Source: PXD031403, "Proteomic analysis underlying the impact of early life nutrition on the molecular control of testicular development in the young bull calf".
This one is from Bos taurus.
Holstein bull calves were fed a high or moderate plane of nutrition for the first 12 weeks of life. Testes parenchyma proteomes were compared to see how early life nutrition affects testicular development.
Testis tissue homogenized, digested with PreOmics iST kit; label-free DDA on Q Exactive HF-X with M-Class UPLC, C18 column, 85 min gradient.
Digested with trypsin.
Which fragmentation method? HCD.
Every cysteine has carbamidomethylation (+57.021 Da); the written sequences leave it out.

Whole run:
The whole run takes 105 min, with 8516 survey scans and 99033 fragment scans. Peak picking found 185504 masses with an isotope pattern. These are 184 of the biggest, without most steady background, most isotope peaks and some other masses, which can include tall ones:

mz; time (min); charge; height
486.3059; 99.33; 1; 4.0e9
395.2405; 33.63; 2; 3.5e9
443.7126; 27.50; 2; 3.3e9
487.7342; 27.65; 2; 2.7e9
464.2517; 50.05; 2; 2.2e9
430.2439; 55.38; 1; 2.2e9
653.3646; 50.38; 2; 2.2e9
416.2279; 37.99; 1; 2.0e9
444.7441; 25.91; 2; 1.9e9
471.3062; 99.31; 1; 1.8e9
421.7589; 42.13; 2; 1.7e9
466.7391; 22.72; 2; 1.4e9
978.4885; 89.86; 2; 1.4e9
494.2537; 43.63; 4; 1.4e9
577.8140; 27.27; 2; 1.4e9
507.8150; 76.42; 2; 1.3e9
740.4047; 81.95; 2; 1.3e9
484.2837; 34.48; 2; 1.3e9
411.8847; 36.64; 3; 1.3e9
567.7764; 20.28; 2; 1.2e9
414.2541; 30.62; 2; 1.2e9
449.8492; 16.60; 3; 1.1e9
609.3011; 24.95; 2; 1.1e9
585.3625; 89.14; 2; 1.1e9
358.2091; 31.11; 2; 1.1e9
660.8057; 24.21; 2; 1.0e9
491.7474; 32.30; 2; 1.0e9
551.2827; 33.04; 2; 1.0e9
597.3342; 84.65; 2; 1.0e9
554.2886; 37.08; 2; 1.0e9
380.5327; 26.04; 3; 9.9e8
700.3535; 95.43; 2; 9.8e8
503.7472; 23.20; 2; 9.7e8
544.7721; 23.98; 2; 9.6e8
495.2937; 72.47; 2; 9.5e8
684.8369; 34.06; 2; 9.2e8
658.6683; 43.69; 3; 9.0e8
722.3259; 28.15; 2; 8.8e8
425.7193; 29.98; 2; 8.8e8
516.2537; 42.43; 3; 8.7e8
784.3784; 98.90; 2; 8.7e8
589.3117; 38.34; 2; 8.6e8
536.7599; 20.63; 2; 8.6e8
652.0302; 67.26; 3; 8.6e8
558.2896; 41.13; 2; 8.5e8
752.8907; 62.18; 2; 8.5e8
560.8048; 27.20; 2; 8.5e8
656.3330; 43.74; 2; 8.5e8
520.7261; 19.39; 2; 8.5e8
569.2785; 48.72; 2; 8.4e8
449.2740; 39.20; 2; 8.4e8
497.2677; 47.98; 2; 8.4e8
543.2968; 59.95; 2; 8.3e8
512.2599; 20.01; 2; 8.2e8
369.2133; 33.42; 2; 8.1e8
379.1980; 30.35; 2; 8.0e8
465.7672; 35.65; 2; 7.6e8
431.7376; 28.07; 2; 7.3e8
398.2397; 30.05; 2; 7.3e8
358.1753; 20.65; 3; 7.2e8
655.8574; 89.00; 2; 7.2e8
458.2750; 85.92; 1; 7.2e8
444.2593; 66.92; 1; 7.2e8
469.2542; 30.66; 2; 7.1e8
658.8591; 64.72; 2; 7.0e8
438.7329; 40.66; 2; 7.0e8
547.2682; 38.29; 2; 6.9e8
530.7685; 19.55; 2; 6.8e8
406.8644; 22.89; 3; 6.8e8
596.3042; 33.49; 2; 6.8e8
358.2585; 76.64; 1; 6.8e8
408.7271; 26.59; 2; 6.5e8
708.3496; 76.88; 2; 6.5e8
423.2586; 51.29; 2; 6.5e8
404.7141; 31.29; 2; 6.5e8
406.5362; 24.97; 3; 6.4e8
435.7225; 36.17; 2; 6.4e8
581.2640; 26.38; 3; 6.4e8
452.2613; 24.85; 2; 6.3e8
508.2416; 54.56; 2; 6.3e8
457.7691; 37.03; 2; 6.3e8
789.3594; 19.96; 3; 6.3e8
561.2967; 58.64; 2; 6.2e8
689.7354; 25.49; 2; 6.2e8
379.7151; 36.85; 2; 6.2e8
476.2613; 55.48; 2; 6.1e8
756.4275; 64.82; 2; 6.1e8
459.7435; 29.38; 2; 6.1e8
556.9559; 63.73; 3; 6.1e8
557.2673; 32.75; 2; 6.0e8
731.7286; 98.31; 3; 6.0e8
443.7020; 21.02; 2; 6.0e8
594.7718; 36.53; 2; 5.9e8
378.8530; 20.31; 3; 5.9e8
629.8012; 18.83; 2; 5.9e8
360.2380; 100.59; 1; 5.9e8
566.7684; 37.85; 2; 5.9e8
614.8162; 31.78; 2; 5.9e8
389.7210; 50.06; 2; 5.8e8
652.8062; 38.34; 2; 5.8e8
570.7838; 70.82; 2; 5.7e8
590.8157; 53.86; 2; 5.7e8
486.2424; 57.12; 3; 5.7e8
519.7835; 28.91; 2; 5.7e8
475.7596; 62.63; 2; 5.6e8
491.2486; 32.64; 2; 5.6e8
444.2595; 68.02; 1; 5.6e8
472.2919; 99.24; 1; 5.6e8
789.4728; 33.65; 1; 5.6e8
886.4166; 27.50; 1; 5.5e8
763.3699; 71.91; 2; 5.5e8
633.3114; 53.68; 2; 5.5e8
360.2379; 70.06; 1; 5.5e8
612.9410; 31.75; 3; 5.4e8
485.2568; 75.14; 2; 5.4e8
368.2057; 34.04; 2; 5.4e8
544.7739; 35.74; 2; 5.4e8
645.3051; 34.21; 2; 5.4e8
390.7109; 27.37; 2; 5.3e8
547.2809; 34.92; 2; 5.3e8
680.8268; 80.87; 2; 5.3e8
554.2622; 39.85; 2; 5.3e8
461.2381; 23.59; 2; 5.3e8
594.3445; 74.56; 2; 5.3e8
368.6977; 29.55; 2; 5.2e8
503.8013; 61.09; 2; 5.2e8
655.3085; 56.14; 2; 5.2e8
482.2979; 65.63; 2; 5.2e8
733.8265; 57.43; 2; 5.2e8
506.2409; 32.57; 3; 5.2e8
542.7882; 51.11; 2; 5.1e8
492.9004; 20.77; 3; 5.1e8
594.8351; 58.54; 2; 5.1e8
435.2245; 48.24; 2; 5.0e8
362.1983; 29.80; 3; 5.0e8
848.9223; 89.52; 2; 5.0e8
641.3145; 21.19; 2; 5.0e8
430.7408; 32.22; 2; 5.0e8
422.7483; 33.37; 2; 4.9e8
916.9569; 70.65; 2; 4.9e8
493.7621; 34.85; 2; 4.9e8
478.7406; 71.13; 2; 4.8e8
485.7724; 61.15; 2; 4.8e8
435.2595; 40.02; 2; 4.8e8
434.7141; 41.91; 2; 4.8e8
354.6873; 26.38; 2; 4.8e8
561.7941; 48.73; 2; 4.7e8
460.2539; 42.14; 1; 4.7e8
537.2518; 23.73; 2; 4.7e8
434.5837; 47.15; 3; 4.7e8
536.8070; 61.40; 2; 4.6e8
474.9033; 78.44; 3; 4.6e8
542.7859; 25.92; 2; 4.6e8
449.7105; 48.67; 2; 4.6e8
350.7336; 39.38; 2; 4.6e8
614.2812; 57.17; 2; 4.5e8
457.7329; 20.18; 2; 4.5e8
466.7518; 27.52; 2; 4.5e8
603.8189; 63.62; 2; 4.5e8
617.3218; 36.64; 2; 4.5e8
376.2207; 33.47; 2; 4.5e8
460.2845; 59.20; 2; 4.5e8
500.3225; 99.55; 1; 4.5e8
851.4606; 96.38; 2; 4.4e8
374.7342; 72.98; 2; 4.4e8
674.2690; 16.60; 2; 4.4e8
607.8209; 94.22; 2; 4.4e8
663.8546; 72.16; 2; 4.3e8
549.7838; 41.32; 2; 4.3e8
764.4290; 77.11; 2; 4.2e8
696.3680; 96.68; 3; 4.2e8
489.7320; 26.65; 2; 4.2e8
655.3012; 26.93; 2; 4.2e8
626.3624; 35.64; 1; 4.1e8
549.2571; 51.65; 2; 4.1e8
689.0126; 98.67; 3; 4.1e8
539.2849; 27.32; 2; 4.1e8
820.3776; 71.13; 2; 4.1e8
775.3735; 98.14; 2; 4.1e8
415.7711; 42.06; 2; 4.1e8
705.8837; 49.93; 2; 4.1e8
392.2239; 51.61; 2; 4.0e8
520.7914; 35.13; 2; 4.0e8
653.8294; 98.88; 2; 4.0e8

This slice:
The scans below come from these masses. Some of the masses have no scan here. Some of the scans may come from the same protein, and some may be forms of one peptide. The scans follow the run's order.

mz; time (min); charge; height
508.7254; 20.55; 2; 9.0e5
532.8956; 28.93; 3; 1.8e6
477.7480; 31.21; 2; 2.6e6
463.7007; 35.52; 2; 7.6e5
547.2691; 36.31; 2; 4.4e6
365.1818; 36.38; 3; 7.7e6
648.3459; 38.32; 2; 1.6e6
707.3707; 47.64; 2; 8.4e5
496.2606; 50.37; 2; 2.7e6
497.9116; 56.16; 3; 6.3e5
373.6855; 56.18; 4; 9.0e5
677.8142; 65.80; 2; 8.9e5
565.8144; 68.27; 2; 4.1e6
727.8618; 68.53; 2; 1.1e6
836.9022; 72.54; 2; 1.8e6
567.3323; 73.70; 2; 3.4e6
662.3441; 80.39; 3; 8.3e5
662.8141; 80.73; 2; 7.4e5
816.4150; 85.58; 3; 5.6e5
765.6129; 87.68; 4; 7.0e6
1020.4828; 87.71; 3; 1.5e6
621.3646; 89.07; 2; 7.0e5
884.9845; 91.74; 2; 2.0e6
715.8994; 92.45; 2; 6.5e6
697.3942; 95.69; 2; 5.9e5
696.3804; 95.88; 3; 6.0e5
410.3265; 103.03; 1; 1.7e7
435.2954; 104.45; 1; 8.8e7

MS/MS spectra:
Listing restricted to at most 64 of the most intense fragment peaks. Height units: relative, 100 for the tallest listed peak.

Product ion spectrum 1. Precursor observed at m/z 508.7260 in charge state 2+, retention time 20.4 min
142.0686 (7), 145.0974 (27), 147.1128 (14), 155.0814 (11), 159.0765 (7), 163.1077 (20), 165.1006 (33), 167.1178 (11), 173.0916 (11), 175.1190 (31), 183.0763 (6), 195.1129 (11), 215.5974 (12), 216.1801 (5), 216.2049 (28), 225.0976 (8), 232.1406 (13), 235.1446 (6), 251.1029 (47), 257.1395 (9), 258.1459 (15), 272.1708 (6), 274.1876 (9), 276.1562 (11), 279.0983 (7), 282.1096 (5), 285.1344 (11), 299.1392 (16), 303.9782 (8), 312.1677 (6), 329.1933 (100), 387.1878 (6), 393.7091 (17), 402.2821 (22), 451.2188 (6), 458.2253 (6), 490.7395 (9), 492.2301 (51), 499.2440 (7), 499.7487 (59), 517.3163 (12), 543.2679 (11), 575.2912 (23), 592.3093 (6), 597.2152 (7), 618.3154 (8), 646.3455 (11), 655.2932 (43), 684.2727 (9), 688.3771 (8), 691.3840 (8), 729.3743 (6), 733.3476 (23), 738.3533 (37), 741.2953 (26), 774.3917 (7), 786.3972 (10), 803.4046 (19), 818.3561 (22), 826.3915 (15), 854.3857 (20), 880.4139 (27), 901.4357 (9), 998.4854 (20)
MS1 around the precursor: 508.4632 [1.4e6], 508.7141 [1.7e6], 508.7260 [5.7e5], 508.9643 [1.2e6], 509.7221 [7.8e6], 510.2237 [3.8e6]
Sequence: DYYNQTGR
Reliability: firm
Labelled peaks:
- y(1), 175.12
- y(2), 232.14
- y(5), 575.29
- y(6), 738.35
- y(7)²⁺, 451.22
- b(2), 279.10
- b(5), 684.27
- a(2), 251.10

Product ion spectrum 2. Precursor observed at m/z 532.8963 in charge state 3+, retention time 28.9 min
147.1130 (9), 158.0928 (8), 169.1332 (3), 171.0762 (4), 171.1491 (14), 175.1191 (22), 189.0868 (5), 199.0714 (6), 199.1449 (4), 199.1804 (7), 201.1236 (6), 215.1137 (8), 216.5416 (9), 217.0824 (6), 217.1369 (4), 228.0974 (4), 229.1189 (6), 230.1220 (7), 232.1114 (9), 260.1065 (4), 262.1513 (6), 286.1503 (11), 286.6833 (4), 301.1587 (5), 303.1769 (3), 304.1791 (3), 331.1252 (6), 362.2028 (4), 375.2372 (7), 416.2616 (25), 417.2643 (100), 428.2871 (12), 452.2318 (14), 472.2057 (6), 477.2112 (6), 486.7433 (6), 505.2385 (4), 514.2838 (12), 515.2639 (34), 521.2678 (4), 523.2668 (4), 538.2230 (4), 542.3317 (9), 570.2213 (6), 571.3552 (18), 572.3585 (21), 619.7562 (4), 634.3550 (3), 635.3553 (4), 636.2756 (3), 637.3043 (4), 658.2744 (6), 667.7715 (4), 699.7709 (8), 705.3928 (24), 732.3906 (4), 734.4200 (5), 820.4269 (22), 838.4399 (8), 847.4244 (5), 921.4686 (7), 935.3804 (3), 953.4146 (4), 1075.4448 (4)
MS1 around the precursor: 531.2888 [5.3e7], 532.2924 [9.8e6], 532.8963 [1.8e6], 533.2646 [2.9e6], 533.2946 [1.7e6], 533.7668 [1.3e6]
Sequence: VVCVGM(ox)NYADHCR
Reliability: firm
Labelled peaks:
- y(1), 175.12
- y(3), 472.21
- y(5), 658.27
- y(7), 935.38
- y(9)²⁺, 570.22
- y(10)²⁺, 619.76
- y(11)²⁺, 699.77
- b(2), 199.14
- b(5), 515.26
- y(1)-NH3, 158.09
- y(3)-NH3²⁺, 228.10
- y(9)-CH4SO, 1075.44
- y(9)-CH4SO²⁺, 538.22
- y(11)-CH4SO²⁺, 667.77
- a(2), 171.15

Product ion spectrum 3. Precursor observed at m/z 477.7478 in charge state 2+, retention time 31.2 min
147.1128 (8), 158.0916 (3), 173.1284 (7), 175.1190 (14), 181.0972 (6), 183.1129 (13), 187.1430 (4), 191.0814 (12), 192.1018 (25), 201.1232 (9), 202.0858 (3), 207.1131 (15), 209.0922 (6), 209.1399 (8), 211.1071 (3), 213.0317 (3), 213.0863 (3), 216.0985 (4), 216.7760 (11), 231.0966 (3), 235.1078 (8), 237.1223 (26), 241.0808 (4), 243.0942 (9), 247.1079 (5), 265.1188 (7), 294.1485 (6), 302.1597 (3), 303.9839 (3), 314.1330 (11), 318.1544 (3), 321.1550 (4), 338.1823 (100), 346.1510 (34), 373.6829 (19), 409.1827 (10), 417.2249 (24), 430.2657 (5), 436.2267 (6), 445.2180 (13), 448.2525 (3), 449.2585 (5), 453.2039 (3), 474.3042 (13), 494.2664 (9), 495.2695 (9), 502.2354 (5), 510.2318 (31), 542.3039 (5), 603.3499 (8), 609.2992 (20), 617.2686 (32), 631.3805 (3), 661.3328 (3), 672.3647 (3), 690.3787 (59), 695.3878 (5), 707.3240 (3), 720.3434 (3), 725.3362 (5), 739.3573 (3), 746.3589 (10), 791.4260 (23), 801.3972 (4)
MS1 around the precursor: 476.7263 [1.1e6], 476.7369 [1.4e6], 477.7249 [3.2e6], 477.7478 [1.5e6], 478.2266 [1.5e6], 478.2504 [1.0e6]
Sequence: YTSESVLR
Reliability: firm
Labelled peaks:
- y(1), 175.12
- y(4), 474.30
- y(5), 603.35
- y(6), 690.38
- y(7), 791.43
- b(2), 265.12
- y(1)-NH3, 158.09
- y(6)-H2O, 672.36
- b(2)-H2O, 247.11
- a(2), 237.12

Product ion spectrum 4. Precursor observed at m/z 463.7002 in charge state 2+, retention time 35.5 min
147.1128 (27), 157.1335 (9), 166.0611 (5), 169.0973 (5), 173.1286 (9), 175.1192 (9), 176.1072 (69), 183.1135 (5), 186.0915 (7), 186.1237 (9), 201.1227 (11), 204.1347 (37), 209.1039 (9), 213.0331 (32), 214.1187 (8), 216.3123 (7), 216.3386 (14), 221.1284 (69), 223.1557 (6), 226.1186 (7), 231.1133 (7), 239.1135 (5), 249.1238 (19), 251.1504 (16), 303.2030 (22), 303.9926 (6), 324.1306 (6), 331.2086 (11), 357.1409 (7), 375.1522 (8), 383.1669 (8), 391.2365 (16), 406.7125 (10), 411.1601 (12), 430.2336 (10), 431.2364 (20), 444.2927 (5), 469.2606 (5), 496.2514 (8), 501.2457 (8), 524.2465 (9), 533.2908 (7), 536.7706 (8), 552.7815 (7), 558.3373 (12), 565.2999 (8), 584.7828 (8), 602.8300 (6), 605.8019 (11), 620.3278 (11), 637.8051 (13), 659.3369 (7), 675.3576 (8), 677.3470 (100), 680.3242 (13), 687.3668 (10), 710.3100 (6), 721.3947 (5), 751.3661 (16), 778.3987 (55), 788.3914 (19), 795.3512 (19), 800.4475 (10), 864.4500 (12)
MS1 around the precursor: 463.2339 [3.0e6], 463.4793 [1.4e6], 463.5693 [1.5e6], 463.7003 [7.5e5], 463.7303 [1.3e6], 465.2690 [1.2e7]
Sequence: MDSSDPFK
Reliability: good
Labelled peaks:
- y(1), 147.11
- y(3), 391.24
- y(6), 680.32
- y(7), 795.35
Apparently also in the isolation window: ISDAHLADTM(ox)IGK (3+), giving b(2) 201.12, y(2) 204.13, b(5) 524.25, y(5) 565.30, y(7) 751.37, y(8) 864.45

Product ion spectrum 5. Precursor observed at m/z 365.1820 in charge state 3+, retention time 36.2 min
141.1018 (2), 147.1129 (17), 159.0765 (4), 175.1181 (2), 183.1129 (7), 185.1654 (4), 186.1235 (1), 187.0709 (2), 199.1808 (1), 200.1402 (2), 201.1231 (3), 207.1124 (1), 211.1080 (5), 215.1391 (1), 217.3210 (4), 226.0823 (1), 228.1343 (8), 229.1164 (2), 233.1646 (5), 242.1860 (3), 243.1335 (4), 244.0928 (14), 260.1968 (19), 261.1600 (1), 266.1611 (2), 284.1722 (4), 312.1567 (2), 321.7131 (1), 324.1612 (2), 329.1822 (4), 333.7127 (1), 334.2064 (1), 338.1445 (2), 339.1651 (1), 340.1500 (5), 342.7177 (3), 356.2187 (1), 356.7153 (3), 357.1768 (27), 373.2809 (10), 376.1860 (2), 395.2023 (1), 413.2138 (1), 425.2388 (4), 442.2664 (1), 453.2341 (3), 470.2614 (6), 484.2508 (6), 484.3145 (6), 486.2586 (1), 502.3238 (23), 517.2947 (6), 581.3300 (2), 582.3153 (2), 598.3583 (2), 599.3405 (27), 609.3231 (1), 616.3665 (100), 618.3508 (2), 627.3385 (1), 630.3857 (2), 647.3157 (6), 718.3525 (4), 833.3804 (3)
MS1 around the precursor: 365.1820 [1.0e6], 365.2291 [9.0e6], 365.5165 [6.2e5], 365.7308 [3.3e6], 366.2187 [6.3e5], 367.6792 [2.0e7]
Sequence: FLDAYAEHK
Reliability: good
Labelled peaks:
- y(1), 147.11
- y(2), 284.17
- y(3), 413.21
- y(3)²⁺, 207.11
- y(4), 484.25
- y(5), 647.32
- y(5)²⁺, 324.16
- y(6), 718.35
- y(7), 833.38
- b(2), 261.16
- b(3), 376.19
- y(2)-H2O, 266.16
- y(3)-H2O, 395.20
- a(2), 233.16

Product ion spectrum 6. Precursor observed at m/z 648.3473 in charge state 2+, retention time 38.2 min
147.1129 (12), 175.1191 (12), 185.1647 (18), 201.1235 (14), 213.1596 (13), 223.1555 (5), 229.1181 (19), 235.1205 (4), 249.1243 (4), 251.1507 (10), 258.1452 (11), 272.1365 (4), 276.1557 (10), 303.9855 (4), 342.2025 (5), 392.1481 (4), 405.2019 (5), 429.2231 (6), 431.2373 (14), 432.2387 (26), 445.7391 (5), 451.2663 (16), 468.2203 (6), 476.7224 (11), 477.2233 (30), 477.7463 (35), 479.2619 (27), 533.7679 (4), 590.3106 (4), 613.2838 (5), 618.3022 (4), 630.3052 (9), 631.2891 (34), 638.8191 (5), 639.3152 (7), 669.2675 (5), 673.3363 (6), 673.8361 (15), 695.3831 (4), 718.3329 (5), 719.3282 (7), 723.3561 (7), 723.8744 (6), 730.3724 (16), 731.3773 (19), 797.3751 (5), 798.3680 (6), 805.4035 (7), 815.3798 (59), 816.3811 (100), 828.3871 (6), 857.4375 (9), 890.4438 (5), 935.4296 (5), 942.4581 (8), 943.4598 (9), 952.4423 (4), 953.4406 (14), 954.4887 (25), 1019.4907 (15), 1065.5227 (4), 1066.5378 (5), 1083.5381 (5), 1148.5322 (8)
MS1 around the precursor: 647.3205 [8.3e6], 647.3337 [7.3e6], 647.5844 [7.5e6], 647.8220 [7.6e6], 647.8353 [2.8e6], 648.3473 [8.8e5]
Sequence: unknown

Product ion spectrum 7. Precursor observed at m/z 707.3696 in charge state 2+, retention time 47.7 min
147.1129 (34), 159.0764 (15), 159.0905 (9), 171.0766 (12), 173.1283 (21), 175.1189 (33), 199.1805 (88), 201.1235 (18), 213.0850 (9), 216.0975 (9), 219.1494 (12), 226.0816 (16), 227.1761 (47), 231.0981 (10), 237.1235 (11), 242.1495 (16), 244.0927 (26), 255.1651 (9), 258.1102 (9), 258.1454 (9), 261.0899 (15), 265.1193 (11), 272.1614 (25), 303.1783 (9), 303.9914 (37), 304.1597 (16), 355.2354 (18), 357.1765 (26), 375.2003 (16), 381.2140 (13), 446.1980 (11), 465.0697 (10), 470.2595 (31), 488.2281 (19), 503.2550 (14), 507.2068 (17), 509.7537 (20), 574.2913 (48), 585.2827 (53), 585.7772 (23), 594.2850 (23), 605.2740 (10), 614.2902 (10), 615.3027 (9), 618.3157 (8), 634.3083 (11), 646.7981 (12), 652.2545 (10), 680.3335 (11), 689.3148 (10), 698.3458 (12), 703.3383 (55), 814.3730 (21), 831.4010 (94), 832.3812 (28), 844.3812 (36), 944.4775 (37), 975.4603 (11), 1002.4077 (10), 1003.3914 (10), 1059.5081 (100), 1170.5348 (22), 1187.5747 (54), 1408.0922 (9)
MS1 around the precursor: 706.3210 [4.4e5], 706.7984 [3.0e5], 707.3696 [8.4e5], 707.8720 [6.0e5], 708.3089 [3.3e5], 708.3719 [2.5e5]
Sequence: LLQDLQEAQAER
Reliability: firm
Labelled peaks:
- y(1), 175.12
- y(2), 304.16
- y(3), 375.20
- y(4), 503.26
- y(5), 574.29
- y(6), 703.34
- y(7), 831.40
- y(8), 944.48
- y(9), 1059.51
- y(10), 1187.57
- y(10)²⁺, 594.29
- b(2), 227.18
- b(3), 355.24
- b(4), 470.26
- y(7)-NH3, 814.37
- y(10)-NH3, 1170.53
- y(10)-H2O²⁺, 585.28
- y(10)-NH3²⁺, 585.78
- a(2), 199.18
- internal QD-CO, 216.10
- internal LQ, 242.15
- internal QD, 244.09
- internal QE, 258.11
- internal LQD, 357.18

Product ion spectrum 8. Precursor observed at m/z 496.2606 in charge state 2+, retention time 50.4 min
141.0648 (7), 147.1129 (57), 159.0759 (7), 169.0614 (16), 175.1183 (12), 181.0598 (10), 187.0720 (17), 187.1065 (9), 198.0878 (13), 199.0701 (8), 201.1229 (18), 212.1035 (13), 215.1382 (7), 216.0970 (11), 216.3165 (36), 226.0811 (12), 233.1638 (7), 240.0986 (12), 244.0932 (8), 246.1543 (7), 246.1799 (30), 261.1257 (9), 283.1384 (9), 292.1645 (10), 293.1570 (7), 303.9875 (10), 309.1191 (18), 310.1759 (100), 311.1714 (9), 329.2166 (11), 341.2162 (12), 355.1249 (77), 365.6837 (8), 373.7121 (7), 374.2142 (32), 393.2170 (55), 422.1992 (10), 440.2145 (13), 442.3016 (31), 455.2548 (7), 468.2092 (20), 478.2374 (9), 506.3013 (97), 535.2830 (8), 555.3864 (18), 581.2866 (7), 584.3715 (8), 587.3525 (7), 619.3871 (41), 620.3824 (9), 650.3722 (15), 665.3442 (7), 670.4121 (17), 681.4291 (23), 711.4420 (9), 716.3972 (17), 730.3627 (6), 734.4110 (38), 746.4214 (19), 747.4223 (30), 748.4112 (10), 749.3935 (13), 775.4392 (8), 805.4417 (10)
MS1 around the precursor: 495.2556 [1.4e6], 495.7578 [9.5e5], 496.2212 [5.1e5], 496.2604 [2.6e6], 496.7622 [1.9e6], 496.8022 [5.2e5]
Sequence: EGADLLM(ox)VK
Reliability: firm
Labelled peaks:
- y(1), 147.11
- y(2), 246.18
- y(3), 393.22
- y(4), 506.30
- y(5), 619.39
- y(6), 734.41
- y(7), 805.44
- b(2), 187.07
- y(3)-CH4SO, 329.22
- y(4)-CH4SO, 442.30
- y(5)-CH4SO, 555.39
- y(6)-CH4SO, 670.41
- y(6)-H2O, 716.40
- b(2)-H2O, 169.06
- b(3)-H2O, 240.10
- b(4)-H2O, 355.12
- b(5)-H2O, 468.21
- b(6)-H2O, 581.29
- a(2), 159.08
- internal GAD, 244.09
- internal LM(ox), 261.13
- internal LLM(ox), 374.21

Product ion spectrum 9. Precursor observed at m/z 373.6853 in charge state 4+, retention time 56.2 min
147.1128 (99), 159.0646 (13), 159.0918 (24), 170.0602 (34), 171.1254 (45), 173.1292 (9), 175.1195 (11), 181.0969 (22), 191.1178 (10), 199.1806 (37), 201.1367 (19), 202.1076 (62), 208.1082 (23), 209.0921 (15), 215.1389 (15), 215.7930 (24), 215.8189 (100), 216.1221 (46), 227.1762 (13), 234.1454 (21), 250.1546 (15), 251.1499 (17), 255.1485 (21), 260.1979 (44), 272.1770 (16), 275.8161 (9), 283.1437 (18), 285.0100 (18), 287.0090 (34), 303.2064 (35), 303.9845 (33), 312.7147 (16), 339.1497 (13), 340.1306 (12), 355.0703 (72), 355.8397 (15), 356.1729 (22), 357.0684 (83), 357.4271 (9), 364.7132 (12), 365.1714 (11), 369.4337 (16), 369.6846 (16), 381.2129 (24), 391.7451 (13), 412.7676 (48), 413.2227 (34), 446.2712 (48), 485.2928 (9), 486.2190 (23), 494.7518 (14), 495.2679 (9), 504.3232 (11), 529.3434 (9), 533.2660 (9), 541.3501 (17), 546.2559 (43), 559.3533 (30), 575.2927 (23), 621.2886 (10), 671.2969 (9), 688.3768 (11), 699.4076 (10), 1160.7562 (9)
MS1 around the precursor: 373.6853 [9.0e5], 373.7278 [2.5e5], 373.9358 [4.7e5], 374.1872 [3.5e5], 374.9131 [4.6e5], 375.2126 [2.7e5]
Sequence: QPMFYHLGHFSK
Reliability: firm
Labelled peaks:
- y(1), 147.11
- y(2), 234.15
- y(3), 381.21
- y(5), 575.29
- y(6), 688.38
- y(7)²⁺, 413.22
- y(7)³⁺, 275.82
- y(8)²⁺, 494.75
- b(2)-H2O, 208.11
- b(2)-NH3, 209.09
- b(3)-H2O, 339.15
- b(3)-NH3, 340.13
- b(4)-H2O, 486.22
- b(10)-NH3²⁺, 621.29
- p-NH3⁴⁺, 369.43
- p-NH3⁴⁺ 13C, 369.68

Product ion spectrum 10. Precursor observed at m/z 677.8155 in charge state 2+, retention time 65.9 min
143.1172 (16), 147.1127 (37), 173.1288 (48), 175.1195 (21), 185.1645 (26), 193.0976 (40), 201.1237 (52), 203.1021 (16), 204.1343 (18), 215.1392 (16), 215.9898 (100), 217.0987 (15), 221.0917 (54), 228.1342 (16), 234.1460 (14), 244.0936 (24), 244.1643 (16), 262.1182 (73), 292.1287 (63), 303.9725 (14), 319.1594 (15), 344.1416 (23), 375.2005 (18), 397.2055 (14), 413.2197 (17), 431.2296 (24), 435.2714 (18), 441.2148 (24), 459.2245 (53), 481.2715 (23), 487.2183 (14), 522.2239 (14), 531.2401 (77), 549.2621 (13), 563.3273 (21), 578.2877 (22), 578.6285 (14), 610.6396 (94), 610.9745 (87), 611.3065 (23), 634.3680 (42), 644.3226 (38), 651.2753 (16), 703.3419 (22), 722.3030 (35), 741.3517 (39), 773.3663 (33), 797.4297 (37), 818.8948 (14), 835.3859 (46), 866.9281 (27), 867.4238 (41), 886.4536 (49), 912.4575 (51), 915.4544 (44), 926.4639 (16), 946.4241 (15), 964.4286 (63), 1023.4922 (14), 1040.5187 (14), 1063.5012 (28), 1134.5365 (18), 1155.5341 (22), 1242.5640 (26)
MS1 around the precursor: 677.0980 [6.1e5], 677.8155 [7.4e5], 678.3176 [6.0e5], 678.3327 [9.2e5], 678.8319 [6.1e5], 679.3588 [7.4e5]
Sequence: GYAVELAEDMEK
Reliability: firm
Labelled peaks:
- y(1), 147.11
- y(4), 522.22
- y(6), 722.30
- y(7), 835.39
- y(8), 964.43
- y(9), 1063.50
- y(10), 1134.54
- b(2), 221.09
- b(3), 292.13
- y(8)-H2O, 946.42
- a(2), 193.10
Apparently also in the isolation window: LSDQDYAQFIR (2+), giving y(1) 175.12, b(2) 201.12, y(3) 435.27, y(4) 563.33, y(5) 634.37, y(6) 797.43, y(7) 912.46, y(8) 1040.52

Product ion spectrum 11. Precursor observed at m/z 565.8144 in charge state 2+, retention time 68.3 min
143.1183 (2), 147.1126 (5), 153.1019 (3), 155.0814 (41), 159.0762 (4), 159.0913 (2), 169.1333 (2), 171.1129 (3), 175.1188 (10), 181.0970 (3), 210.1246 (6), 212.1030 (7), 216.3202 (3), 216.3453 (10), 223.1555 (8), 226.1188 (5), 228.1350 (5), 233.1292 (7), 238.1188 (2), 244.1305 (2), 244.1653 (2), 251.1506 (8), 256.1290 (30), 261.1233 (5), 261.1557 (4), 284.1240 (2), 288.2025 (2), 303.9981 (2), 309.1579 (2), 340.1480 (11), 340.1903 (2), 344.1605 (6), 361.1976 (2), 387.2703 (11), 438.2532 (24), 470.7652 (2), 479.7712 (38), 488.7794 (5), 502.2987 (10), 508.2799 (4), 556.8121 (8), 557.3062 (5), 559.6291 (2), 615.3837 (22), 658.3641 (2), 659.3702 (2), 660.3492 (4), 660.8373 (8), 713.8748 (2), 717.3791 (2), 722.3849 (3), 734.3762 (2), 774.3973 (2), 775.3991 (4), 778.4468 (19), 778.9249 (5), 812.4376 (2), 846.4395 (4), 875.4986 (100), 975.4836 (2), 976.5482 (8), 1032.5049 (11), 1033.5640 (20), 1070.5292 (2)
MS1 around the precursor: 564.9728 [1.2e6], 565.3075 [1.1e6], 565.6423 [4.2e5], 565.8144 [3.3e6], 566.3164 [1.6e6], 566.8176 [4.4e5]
Sequence: PGTPYLDIVR
Reliability: firm
Labelled peaks:
- y(1), 175.12
- y(3), 387.27
- y(4), 502.30
- y(5), 615.38
- y(6), 778.45
- y(7), 875.50
- y(7)²⁺, 438.25
- y(8), 976.55
- y(8)²⁺, 488.78
- y(9), 1033.56
- b(2), 155.08
- b(3), 256.13
- y(8)-H2O²⁺, 479.77
- y(9)-H2O²⁺, 508.28
- b(3)-H2O, 238.12
- a(3), 228.14
- p-H2O²⁺, 556.81
- p-NH3²⁺, 557.31
- internal GT, 159.08
- internal PY-CO, 233.13
- internal PY, 261.12

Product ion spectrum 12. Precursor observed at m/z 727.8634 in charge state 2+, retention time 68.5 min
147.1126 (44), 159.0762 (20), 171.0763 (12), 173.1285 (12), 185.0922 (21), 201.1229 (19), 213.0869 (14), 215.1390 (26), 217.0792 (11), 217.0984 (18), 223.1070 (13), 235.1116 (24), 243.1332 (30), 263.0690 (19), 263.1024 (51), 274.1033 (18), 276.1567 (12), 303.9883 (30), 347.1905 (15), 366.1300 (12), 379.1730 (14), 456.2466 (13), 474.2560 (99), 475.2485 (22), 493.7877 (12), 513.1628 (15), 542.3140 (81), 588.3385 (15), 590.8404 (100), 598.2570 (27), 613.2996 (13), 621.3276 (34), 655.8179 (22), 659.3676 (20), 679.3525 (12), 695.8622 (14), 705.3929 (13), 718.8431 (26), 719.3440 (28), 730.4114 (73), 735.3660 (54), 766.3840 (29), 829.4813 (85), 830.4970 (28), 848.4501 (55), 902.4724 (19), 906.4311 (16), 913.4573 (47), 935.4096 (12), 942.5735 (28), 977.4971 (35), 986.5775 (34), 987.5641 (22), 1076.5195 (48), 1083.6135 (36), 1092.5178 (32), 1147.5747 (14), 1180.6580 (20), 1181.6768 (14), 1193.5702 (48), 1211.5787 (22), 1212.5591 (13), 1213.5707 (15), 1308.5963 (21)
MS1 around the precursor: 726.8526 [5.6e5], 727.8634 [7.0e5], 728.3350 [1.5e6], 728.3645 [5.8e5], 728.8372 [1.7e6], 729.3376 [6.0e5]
Sequence: YSDM(ox)IVAAIQAEK
Reliability: firm
Labelled peaks:
- y(1), 147.11
- y(2), 276.16
- y(3), 347.19
- y(4), 475.25
- y(5), 588.34
- y(6), 659.37
- y(7), 730.41
- y(8), 829.48
- y(9), 942.57
- b(3), 366.13
- b(4), 513.16
- b(12), 1308.60
- a(2), 223.11
- p-CH4SO²⁺, 695.86
- p-NH3²⁺, 719.34
Apparently also in the isolation window: FDTDELNFPTEK (2+), giving b(2) 263.10, y(4) 474.26, y(5) 621.33, y(6) 735.37, y(7) 848.45, y(8) 977.50, y(9) 1092.52, y(10) 1193.57

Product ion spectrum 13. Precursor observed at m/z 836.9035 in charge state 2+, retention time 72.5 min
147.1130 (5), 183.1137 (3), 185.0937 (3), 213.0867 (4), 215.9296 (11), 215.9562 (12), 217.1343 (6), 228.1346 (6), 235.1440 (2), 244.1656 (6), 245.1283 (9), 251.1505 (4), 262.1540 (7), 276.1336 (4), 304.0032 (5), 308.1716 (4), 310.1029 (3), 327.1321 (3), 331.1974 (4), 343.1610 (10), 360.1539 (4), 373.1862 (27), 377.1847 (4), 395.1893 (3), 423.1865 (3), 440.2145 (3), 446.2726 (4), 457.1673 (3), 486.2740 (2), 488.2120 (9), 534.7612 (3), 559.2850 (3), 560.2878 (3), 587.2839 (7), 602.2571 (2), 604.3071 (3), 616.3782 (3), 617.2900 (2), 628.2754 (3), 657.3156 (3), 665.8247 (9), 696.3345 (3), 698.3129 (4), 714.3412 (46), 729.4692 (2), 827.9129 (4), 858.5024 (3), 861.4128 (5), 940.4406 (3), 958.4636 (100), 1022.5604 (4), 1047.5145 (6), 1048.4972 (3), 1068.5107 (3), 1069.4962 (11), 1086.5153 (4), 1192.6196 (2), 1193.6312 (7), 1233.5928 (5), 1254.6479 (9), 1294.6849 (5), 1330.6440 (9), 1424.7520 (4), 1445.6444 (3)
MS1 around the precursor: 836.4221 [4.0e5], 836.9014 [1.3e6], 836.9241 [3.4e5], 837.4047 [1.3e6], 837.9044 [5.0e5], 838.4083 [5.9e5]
Sequence: LNDPFQPFPGNDSPK
Reliability: firm
Labelled peaks:
- y(1), 147.11
- y(2), 244.17
- y(3), 331.20
- y(6), 617.29
- y(7), 714.34
- y(8), 861.41
- y(9), 958.46
- y(10), 1086.52
- y(11), 1233.59
- y(12), 1330.64
- y(12)²⁺, 665.82
- b(2), 228.13
- b(3), 343.16
- b(4), 440.21
- b(5), 587.28
- y(7)-H2O, 696.33
- y(10)-H2O, 1068.51
- y(10)-NH3, 1069.50
- y(10)-H2O²⁺, 534.76
- y(12)-NH3²⁺, 657.32
- b(4)-NH3, 423.19
- b(6)-NH3, 698.31
- a(5), 559.29
- internal SP, 185.09
- internal DP, 213.09
- internal PF-CO, 217.13
- internal PF, 245.13
- internal FQ, 276.13
- internal NDP, 327.13
- internal DPF, 360.15
- internal PFQ, 373.19
- internal DPFQ, 488.21
- internal PFPGND, 628.28

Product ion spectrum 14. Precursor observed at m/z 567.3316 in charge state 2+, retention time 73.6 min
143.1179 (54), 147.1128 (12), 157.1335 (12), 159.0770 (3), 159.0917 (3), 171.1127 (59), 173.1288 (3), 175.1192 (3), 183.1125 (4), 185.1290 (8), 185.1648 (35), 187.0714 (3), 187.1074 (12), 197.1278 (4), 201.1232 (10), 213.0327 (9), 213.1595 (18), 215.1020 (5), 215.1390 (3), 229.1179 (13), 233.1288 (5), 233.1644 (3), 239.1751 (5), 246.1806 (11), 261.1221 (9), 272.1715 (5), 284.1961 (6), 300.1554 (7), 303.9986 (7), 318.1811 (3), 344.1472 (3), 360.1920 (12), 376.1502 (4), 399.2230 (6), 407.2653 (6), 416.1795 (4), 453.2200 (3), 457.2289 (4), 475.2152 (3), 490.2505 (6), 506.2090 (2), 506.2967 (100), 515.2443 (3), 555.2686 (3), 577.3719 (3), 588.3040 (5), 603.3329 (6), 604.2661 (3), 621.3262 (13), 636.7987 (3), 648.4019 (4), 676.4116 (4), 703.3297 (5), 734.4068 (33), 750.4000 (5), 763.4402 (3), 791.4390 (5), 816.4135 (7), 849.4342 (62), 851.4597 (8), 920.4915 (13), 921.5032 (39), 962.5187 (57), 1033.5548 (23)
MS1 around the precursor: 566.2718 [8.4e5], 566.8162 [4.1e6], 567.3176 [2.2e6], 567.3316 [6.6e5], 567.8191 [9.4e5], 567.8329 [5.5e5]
Sequence: VLASDAAVFLK
Reliability: firm
Labelled peaks:
- y(1), 147.11
- y(3), 407.27
- y(5), 577.37
- y(6), 648.40
- y(7), 763.44
- y(9), 921.50
- b(2), 213.16
- b(3), 284.20
- a(2), 185.16
Apparently also in the isolation window: VALDLDPYVK (2+), giving b(2) 171.11, y(2) 246.18, b(4) 399.22, y(4) 506.30, y(5) 621.33, y(6) 734.41, y(7) 849.43, y(8) 962.52, y(9) 1033.55

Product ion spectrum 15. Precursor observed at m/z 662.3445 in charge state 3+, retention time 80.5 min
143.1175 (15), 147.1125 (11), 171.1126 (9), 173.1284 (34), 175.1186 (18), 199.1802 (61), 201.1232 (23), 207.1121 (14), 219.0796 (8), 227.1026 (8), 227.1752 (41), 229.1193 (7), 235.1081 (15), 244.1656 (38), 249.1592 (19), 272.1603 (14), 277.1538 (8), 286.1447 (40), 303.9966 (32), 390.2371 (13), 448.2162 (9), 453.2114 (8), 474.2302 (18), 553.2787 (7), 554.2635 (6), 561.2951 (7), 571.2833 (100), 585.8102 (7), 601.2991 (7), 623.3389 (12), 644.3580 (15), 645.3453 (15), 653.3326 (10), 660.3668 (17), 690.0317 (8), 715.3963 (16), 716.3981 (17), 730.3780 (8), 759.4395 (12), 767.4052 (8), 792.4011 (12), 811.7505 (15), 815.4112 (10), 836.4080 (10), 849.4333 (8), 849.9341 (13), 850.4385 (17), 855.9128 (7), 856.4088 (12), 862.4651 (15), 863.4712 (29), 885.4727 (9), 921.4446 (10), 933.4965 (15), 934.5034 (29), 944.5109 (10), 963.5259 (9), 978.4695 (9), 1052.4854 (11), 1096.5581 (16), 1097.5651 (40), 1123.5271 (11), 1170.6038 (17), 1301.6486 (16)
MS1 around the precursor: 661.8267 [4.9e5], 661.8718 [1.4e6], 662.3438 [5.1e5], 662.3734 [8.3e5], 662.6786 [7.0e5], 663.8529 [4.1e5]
Sequence: GIDPPHILTPEMIPPSDR
Reliability: firm
Labelled peaks:
- y(1), 175.12
- y(4), 474.23
- y(5), 571.28
- y(7), 815.41
- y(15)²⁺, 850.44
- b(2), 171.11
- b(3), 286.14
- b(7), 730.38
- b(9), 944.51
- b(11), 1170.60
- b(11)²⁺, 585.81
- b(12), 1301.65
- y(5)-H2O, 553.28
- y(5)-NH3, 554.26
- a(2), 143.12
Apparently also in the isolation window: LLYAFAEATVPK (2+), giving y(1) 147.11, b(2) 227.18, y(2) 244.17, b(3) 390.24, y(6) 644.36, y(7) 715.40, y(8) 862.47, y(9) 933.50, y(10) 1096.56

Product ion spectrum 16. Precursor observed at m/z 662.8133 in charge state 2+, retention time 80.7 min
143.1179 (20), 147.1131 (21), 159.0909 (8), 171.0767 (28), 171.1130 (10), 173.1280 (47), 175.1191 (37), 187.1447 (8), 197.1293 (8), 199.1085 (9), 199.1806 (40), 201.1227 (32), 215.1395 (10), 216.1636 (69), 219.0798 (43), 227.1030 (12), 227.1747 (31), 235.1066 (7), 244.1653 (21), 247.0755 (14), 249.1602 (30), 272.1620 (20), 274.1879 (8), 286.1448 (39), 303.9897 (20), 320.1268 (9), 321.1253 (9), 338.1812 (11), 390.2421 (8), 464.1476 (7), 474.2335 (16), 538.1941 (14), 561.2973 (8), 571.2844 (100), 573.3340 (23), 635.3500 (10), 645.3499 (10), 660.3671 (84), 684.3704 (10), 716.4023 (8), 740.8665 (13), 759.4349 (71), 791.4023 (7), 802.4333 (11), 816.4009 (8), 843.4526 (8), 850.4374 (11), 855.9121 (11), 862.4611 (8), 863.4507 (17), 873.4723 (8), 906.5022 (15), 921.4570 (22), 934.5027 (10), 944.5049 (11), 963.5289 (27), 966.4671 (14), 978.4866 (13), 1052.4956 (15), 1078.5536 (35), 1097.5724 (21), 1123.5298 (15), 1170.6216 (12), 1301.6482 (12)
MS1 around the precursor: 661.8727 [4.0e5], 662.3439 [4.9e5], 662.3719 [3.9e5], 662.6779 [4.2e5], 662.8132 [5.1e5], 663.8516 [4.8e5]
Sequence: DMDGFVSGLEVR
Reliability: firm
Labelled peaks:
- y(1), 175.12
- y(2), 274.19
- y(5), 573.33
- y(6), 660.37
- y(7), 759.43
- y(8), 906.50
- y(9), 963.53
- y(10), 1078.55
- b(2), 247.08
- a(2), 219.08
- internal DGF, 320.13
Apparently also in the isolation window: GIDPPHILTPEMIPPSDR (3+), giving b(2) 171.11, y(4) 474.23, y(5) 571.28, y(6) 684.37, b(11) 1170.62, b(12) 1301.65

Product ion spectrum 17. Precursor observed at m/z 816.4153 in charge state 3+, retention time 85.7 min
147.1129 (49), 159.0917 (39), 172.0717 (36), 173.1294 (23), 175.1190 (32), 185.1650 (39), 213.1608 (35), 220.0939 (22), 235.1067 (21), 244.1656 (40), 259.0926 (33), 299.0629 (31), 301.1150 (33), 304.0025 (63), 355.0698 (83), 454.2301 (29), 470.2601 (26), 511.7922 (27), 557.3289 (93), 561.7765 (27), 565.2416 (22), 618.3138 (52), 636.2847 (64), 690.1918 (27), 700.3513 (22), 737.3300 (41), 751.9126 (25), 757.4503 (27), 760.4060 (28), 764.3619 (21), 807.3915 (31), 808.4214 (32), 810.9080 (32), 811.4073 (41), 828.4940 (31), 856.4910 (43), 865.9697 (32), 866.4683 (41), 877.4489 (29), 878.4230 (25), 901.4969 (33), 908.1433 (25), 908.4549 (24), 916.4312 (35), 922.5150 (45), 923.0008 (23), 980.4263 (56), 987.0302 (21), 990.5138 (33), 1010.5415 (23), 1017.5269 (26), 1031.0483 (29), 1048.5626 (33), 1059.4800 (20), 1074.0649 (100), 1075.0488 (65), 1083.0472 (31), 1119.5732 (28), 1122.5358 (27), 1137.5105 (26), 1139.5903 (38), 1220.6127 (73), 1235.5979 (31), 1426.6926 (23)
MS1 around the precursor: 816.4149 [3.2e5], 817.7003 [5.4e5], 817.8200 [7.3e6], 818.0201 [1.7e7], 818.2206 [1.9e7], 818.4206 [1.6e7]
Sequence: NGESSELDLQGIRIDSDISGTLK
Reliability: good
Labelled peaks:
- y(1), 147.11
- y(10), 1048.56
- y(14)²⁺, 751.91
- y(16)²⁺, 865.97
- y(17)²⁺, 922.52
- y(18)²⁺, 987.03
- y(20)²⁺, 1074.06
- b(2), 172.07
- b(3), 301.12
- b(13)²⁺, 700.35
- y(16)²⁺ 13C, 866.47

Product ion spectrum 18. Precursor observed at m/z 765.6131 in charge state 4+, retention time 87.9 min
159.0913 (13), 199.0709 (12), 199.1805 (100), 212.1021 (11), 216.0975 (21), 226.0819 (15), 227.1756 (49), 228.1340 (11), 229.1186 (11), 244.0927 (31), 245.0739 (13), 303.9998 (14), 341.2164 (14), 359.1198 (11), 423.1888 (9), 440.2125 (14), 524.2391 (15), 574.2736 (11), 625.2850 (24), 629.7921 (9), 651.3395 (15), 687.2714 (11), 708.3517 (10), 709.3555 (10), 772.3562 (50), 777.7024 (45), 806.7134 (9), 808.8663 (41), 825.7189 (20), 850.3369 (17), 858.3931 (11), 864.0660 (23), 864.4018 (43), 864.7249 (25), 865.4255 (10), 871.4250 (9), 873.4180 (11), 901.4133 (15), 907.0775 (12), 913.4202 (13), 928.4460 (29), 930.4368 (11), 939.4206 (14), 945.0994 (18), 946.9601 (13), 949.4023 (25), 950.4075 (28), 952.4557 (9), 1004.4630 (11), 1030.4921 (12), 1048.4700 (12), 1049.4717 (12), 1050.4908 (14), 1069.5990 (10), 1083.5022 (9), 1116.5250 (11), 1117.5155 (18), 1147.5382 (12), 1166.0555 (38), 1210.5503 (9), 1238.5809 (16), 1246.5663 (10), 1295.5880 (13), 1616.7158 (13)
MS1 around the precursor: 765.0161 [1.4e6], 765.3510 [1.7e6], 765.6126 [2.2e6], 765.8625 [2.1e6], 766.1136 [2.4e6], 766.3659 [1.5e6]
Sequence: ILNEDGSPNLDFKPEDQPHFDIKDEF
Reliability: good
Labelled peaks:
- y(5), 651.34
- y(7), 913.42
- y(8), 1050.49
- y(9), 1147.54
- y(9)²⁺, 574.27
- y(13), 1616.72
- y(13)²⁺, 808.87
- y(18)²⁺, 1117.52
- y(19)²⁺, 1166.06
- y(19)³⁺, 777.70
- y(20)³⁺, 806.71
- y(21)³⁺, 825.72
- y(22)²⁺, 1295.59
- y(22)³⁺, 864.07
- y(23)³⁺, 907.08
- y(24)³⁺, 945.10
- b(2), 227.18
- b(3), 341.22
- y(10)-NH3²⁺, 629.79
- y(14)-NH3²⁺, 864.40
- b(6)-NH3, 625.29
- a(2), 199.18
- internal PN, 212.10
- internal NE-CO, 216.10
- internal NE-H2O, 226.08
- internal LN, 228.13
- internal LD, 229.12
- internal NE, 244.09
- internal NED, 359.12
- internal PNLD, 440.21

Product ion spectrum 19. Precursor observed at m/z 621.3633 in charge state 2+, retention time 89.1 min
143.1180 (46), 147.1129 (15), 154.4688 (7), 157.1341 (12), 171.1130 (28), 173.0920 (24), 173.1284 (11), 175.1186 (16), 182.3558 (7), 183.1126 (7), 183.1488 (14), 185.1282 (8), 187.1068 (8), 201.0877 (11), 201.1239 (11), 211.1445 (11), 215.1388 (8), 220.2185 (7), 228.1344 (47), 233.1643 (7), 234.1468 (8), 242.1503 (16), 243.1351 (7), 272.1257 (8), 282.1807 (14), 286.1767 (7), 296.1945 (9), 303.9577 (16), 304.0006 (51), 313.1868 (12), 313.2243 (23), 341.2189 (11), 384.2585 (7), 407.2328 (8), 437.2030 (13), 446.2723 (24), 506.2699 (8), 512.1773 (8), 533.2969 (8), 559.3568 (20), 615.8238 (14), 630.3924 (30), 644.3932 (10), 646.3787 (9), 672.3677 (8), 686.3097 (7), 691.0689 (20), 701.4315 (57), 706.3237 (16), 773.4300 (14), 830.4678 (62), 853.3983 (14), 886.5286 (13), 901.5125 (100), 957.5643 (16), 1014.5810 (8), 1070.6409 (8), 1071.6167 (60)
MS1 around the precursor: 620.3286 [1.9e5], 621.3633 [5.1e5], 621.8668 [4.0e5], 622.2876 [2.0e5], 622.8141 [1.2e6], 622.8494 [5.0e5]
Sequence: AVGLAEAALSLAR
Reliability: firm
Labelled peaks:
- y(1), 175.12
- y(4), 446.27
- y(5), 559.36
- y(6), 630.39
- y(7), 701.43
- y(8), 830.47
- y(9), 901.51
- y(11), 1071.62
- b(2), 171.11
- b(3), 228.13
- b(4), 341.22
- a(2), 143.12
- a(4), 313.22
- internal LA-CO, 157.13
- internal AE-CO, 173.09
- internal LS-CO, 173.13
- internal LS-H2O, 183.11
- internal LA, 185.13
- internal AE, 201.09
- internal LS, 201.12
- internal GLA, 242.15
- internal AEA, 272.13

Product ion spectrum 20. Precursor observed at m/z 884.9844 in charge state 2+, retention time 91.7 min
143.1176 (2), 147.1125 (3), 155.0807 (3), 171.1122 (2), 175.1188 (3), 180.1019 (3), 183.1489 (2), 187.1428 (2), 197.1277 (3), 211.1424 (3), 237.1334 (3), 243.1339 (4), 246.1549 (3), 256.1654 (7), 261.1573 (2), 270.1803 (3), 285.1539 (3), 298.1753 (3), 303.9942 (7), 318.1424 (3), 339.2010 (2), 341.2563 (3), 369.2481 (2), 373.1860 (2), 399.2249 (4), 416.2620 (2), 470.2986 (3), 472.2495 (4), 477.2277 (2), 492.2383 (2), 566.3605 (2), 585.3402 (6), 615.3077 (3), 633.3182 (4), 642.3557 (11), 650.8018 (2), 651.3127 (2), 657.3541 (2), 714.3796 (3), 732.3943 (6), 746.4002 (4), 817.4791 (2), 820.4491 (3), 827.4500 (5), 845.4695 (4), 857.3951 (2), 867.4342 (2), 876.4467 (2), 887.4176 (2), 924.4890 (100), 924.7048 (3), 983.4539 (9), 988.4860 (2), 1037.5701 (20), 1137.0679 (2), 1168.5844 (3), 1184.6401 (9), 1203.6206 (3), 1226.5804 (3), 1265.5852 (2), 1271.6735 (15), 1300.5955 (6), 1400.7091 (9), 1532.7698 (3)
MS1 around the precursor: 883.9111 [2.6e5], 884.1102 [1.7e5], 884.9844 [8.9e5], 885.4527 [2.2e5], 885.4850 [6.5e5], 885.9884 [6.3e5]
Sequence: VGVLESFLPGQPEAVAR
Reliability: firm
Labelled peaks:
- y(1), 175.12
- y(2), 246.15
- y(4), 416.26
- y(6), 642.36
- y(9), 924.49
- y(10), 1037.57
- y(11), 1184.64
- y(12), 1271.67
- y(13), 1400.71
- b(3), 256.17
- b(4), 369.25
- b(7), 732.39
- b(8), 845.47
- b(7)-H2O, 714.38
- a(4), 341.26
- a(8), 817.48
- internal AV-CO, 143.12
- internal PG, 155.08
- internal AV, 171.11
- internal LP-CO, 183.15
- internal LP, 211.14
- internal LE, 243.13
- internal FL, 261.16
- internal GVL, 270.18
- internal GVLE, 399.22

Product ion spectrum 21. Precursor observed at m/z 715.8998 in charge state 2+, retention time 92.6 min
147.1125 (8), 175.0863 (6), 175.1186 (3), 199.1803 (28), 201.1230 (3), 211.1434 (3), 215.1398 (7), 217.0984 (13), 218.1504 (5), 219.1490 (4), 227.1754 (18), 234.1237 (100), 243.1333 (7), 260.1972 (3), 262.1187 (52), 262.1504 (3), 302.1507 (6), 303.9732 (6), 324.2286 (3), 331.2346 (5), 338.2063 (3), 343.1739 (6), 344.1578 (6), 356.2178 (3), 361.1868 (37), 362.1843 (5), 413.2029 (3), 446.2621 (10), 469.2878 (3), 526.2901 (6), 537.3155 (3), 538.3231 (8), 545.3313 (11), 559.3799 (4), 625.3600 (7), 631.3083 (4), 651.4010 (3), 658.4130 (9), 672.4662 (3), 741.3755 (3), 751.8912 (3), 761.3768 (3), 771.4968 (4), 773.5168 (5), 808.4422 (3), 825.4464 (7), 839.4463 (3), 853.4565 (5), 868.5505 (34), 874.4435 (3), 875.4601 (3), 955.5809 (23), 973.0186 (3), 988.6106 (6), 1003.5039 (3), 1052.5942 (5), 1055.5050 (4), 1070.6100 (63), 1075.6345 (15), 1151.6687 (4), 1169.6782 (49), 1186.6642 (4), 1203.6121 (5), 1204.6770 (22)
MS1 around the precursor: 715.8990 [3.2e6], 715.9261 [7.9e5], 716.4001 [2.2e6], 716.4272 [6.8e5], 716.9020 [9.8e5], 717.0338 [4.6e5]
Sequence: NFVDSPIIVDIAK
Reliability: firm
Labelled peaks:
- y(1), 147.11
- y(2), 218.15
- y(3), 331.23
- y(4), 446.26
- y(5), 545.33
- y(6), 658.41
- y(7), 771.50
- y(8), 868.55
- y(9), 955.58
- y(10), 1070.61
- y(11), 1169.68
- b(2), 262.12
- b(3), 361.19
- y(2)-NH3, 201.12
- y(9)-H2O²⁺, 469.29
- y(10)-H2O, 1052.59
- y(11)-H2O, 1151.67
- b(3)-H2O, 343.17
- b(3)-NH3, 344.16
- a(2), 234.12
- internal II-CO, 199.18
- internal PI, 211.14
- internal II, 227.18
- internal PII, 324.23
- internal DSPI, 413.20
- internal PIIVD, 538.32

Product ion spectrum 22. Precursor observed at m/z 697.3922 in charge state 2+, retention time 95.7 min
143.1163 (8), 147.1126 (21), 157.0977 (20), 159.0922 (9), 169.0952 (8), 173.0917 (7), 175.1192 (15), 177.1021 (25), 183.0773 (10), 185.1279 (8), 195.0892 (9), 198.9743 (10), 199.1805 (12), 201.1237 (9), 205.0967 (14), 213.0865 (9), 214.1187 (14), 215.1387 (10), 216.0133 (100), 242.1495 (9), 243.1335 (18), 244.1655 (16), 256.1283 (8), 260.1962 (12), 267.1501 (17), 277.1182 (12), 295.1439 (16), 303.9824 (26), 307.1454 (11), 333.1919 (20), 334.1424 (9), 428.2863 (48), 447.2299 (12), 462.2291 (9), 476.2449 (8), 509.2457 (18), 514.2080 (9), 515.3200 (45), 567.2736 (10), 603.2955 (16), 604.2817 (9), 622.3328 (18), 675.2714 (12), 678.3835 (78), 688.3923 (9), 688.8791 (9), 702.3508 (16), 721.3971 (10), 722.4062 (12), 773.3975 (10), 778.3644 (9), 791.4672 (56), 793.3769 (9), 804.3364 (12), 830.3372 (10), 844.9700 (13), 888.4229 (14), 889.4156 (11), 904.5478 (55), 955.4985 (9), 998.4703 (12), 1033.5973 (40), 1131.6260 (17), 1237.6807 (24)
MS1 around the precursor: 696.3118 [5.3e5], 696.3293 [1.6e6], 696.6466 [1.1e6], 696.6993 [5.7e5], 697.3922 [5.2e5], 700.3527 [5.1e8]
Sequence: GVGFELLYSPAIK
Reliability: firm
Labelled peaks:
- y(1), 147.11
- y(2), 260.20
- y(4), 428.29
- y(5), 515.32
- y(6), 678.38
- y(7), 791.47
- y(8), 904.55
- y(9), 1033.60
- y(11), 1237.68
- b(2), 157.10
- b(3), 214.12
- p-H2O²⁺, 688.39
- p-NH3²⁺, 688.88
- internal SPA, 256.13
- internal GFE, 334.14
Apparently also in the isolation window: CFIEEIPDETMVIGNYR (3+), giving y(1) 175.12, y(4) 509.25, y(5) 622.33, y(6) 721.40, b(7) 889.42

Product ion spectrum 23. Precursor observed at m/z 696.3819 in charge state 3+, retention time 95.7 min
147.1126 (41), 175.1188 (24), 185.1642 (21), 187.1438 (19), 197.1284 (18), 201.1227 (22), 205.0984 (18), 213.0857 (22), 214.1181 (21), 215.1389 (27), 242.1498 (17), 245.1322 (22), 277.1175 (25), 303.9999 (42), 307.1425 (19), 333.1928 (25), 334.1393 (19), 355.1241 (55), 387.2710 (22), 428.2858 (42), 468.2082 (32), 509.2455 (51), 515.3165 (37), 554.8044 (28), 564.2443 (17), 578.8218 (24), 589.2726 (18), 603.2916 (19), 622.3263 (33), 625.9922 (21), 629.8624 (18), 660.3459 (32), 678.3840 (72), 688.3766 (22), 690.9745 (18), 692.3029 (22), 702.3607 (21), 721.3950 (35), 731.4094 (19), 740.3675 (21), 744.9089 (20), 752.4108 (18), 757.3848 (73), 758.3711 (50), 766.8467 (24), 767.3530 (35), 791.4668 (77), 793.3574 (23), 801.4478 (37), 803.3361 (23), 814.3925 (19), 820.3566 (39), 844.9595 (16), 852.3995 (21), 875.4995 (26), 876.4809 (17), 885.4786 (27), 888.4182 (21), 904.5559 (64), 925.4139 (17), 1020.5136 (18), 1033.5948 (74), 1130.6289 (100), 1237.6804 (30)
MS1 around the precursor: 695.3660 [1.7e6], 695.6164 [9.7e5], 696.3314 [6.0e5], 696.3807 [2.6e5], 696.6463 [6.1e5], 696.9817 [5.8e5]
Against scan 11, this peptide measures about 956.51 Da heavier. Shared peaks include scan 11's y(1), y(3) and y(7).
Sequence: EGADLLMVKPGTPYLDIVR
Reliability: good
Labelled peaks:
- y(1), 175.12
- y(3), 387.27
- y(7), 875.50
- y(10), 1130.63
- y(11)²⁺, 629.86
- y(13)²⁺, 744.91
- y(14)²⁺, 801.45
- b(4)-H2O, 355.12
- b(5)-H2O, 468.21

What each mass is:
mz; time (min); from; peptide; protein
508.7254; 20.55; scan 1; DYYNQTGR; ACTR10
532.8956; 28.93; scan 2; VVCVGM(ox)NYADHCR; FAHD2B (or a close relative)
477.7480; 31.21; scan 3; YTSESVLR; RBM45
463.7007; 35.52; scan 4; MDSSDPFK; EPS15
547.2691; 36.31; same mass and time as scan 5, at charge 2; FLDAYAEHK; GBA1
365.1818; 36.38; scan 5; FLDAYAEHK; GBA1
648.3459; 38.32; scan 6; unlabelled; -
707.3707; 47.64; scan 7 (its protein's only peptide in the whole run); LLQDLQEAQAER; BRD9 (rests on one peptide)
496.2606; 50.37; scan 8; EGADLLM(ox)VK; ALAD
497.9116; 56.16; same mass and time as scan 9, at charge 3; QPMFYHLGHFSK; GBA1
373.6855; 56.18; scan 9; QPMFYHLGHFSK; GBA1
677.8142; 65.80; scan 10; GYAVELAEDMEK; TDRKH
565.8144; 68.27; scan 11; PGTPYLDIVR; ALAD
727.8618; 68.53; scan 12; YSDM(ox)IVAAIQAEK; H1-0
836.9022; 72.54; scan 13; LNDPFQPFPGNDSPK; EPS15
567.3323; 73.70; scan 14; VLASDAAVFLK; EPS15
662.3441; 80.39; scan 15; GIDPPHILTPEMIPPSDR; EPS15
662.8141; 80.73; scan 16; DMDGFVSGLEVR; EPS15
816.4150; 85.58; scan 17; NGESSELDLQGIRIDSDISGTLK; CNPY2
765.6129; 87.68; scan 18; ILNEDGSPNLDFKPEDQPHFDIKDEF; NENF
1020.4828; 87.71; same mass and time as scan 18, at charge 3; ILNEDGSPNLDFKPEDQPHFDIKDEF; NENF
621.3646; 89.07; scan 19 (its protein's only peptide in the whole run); AVGLAEAALSLAR; C10H14orf93 (rests on one peptide)
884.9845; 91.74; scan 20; VGVLESFLPGQPEAVAR; GSS
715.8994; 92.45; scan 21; NFVDSPIIVDIAK; GBA1
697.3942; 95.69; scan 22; GVGFELLYSPAIK; RPP30
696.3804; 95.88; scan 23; EGADLLMVKPGTPYLDIVR; ALAD
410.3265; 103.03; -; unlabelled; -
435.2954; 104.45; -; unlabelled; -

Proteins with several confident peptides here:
- Scans 4, 13, 14, 15 and 16: 5 peptides of Epidermal growth factor receptor substrate 15 (EPS15, A0AAA9T353). These scans cover residues 48-58, 252-263, 310-327 and 822-844 of its 924 residues.
- Scans 5, 9 and 21: 3 peptides of Lysosomal acid glucosylceramidase (GBA1, Q2KHZ8). These scans cover residues 255-263, 435-447 and 453-464 of its 536 residues.
- Scans 8, 11 and 23: 3 peptides of Delta-aminolevulinic acid dehydratase (ALAD, Q58DK5). These scans cover residues 244-262 of its 329 residues.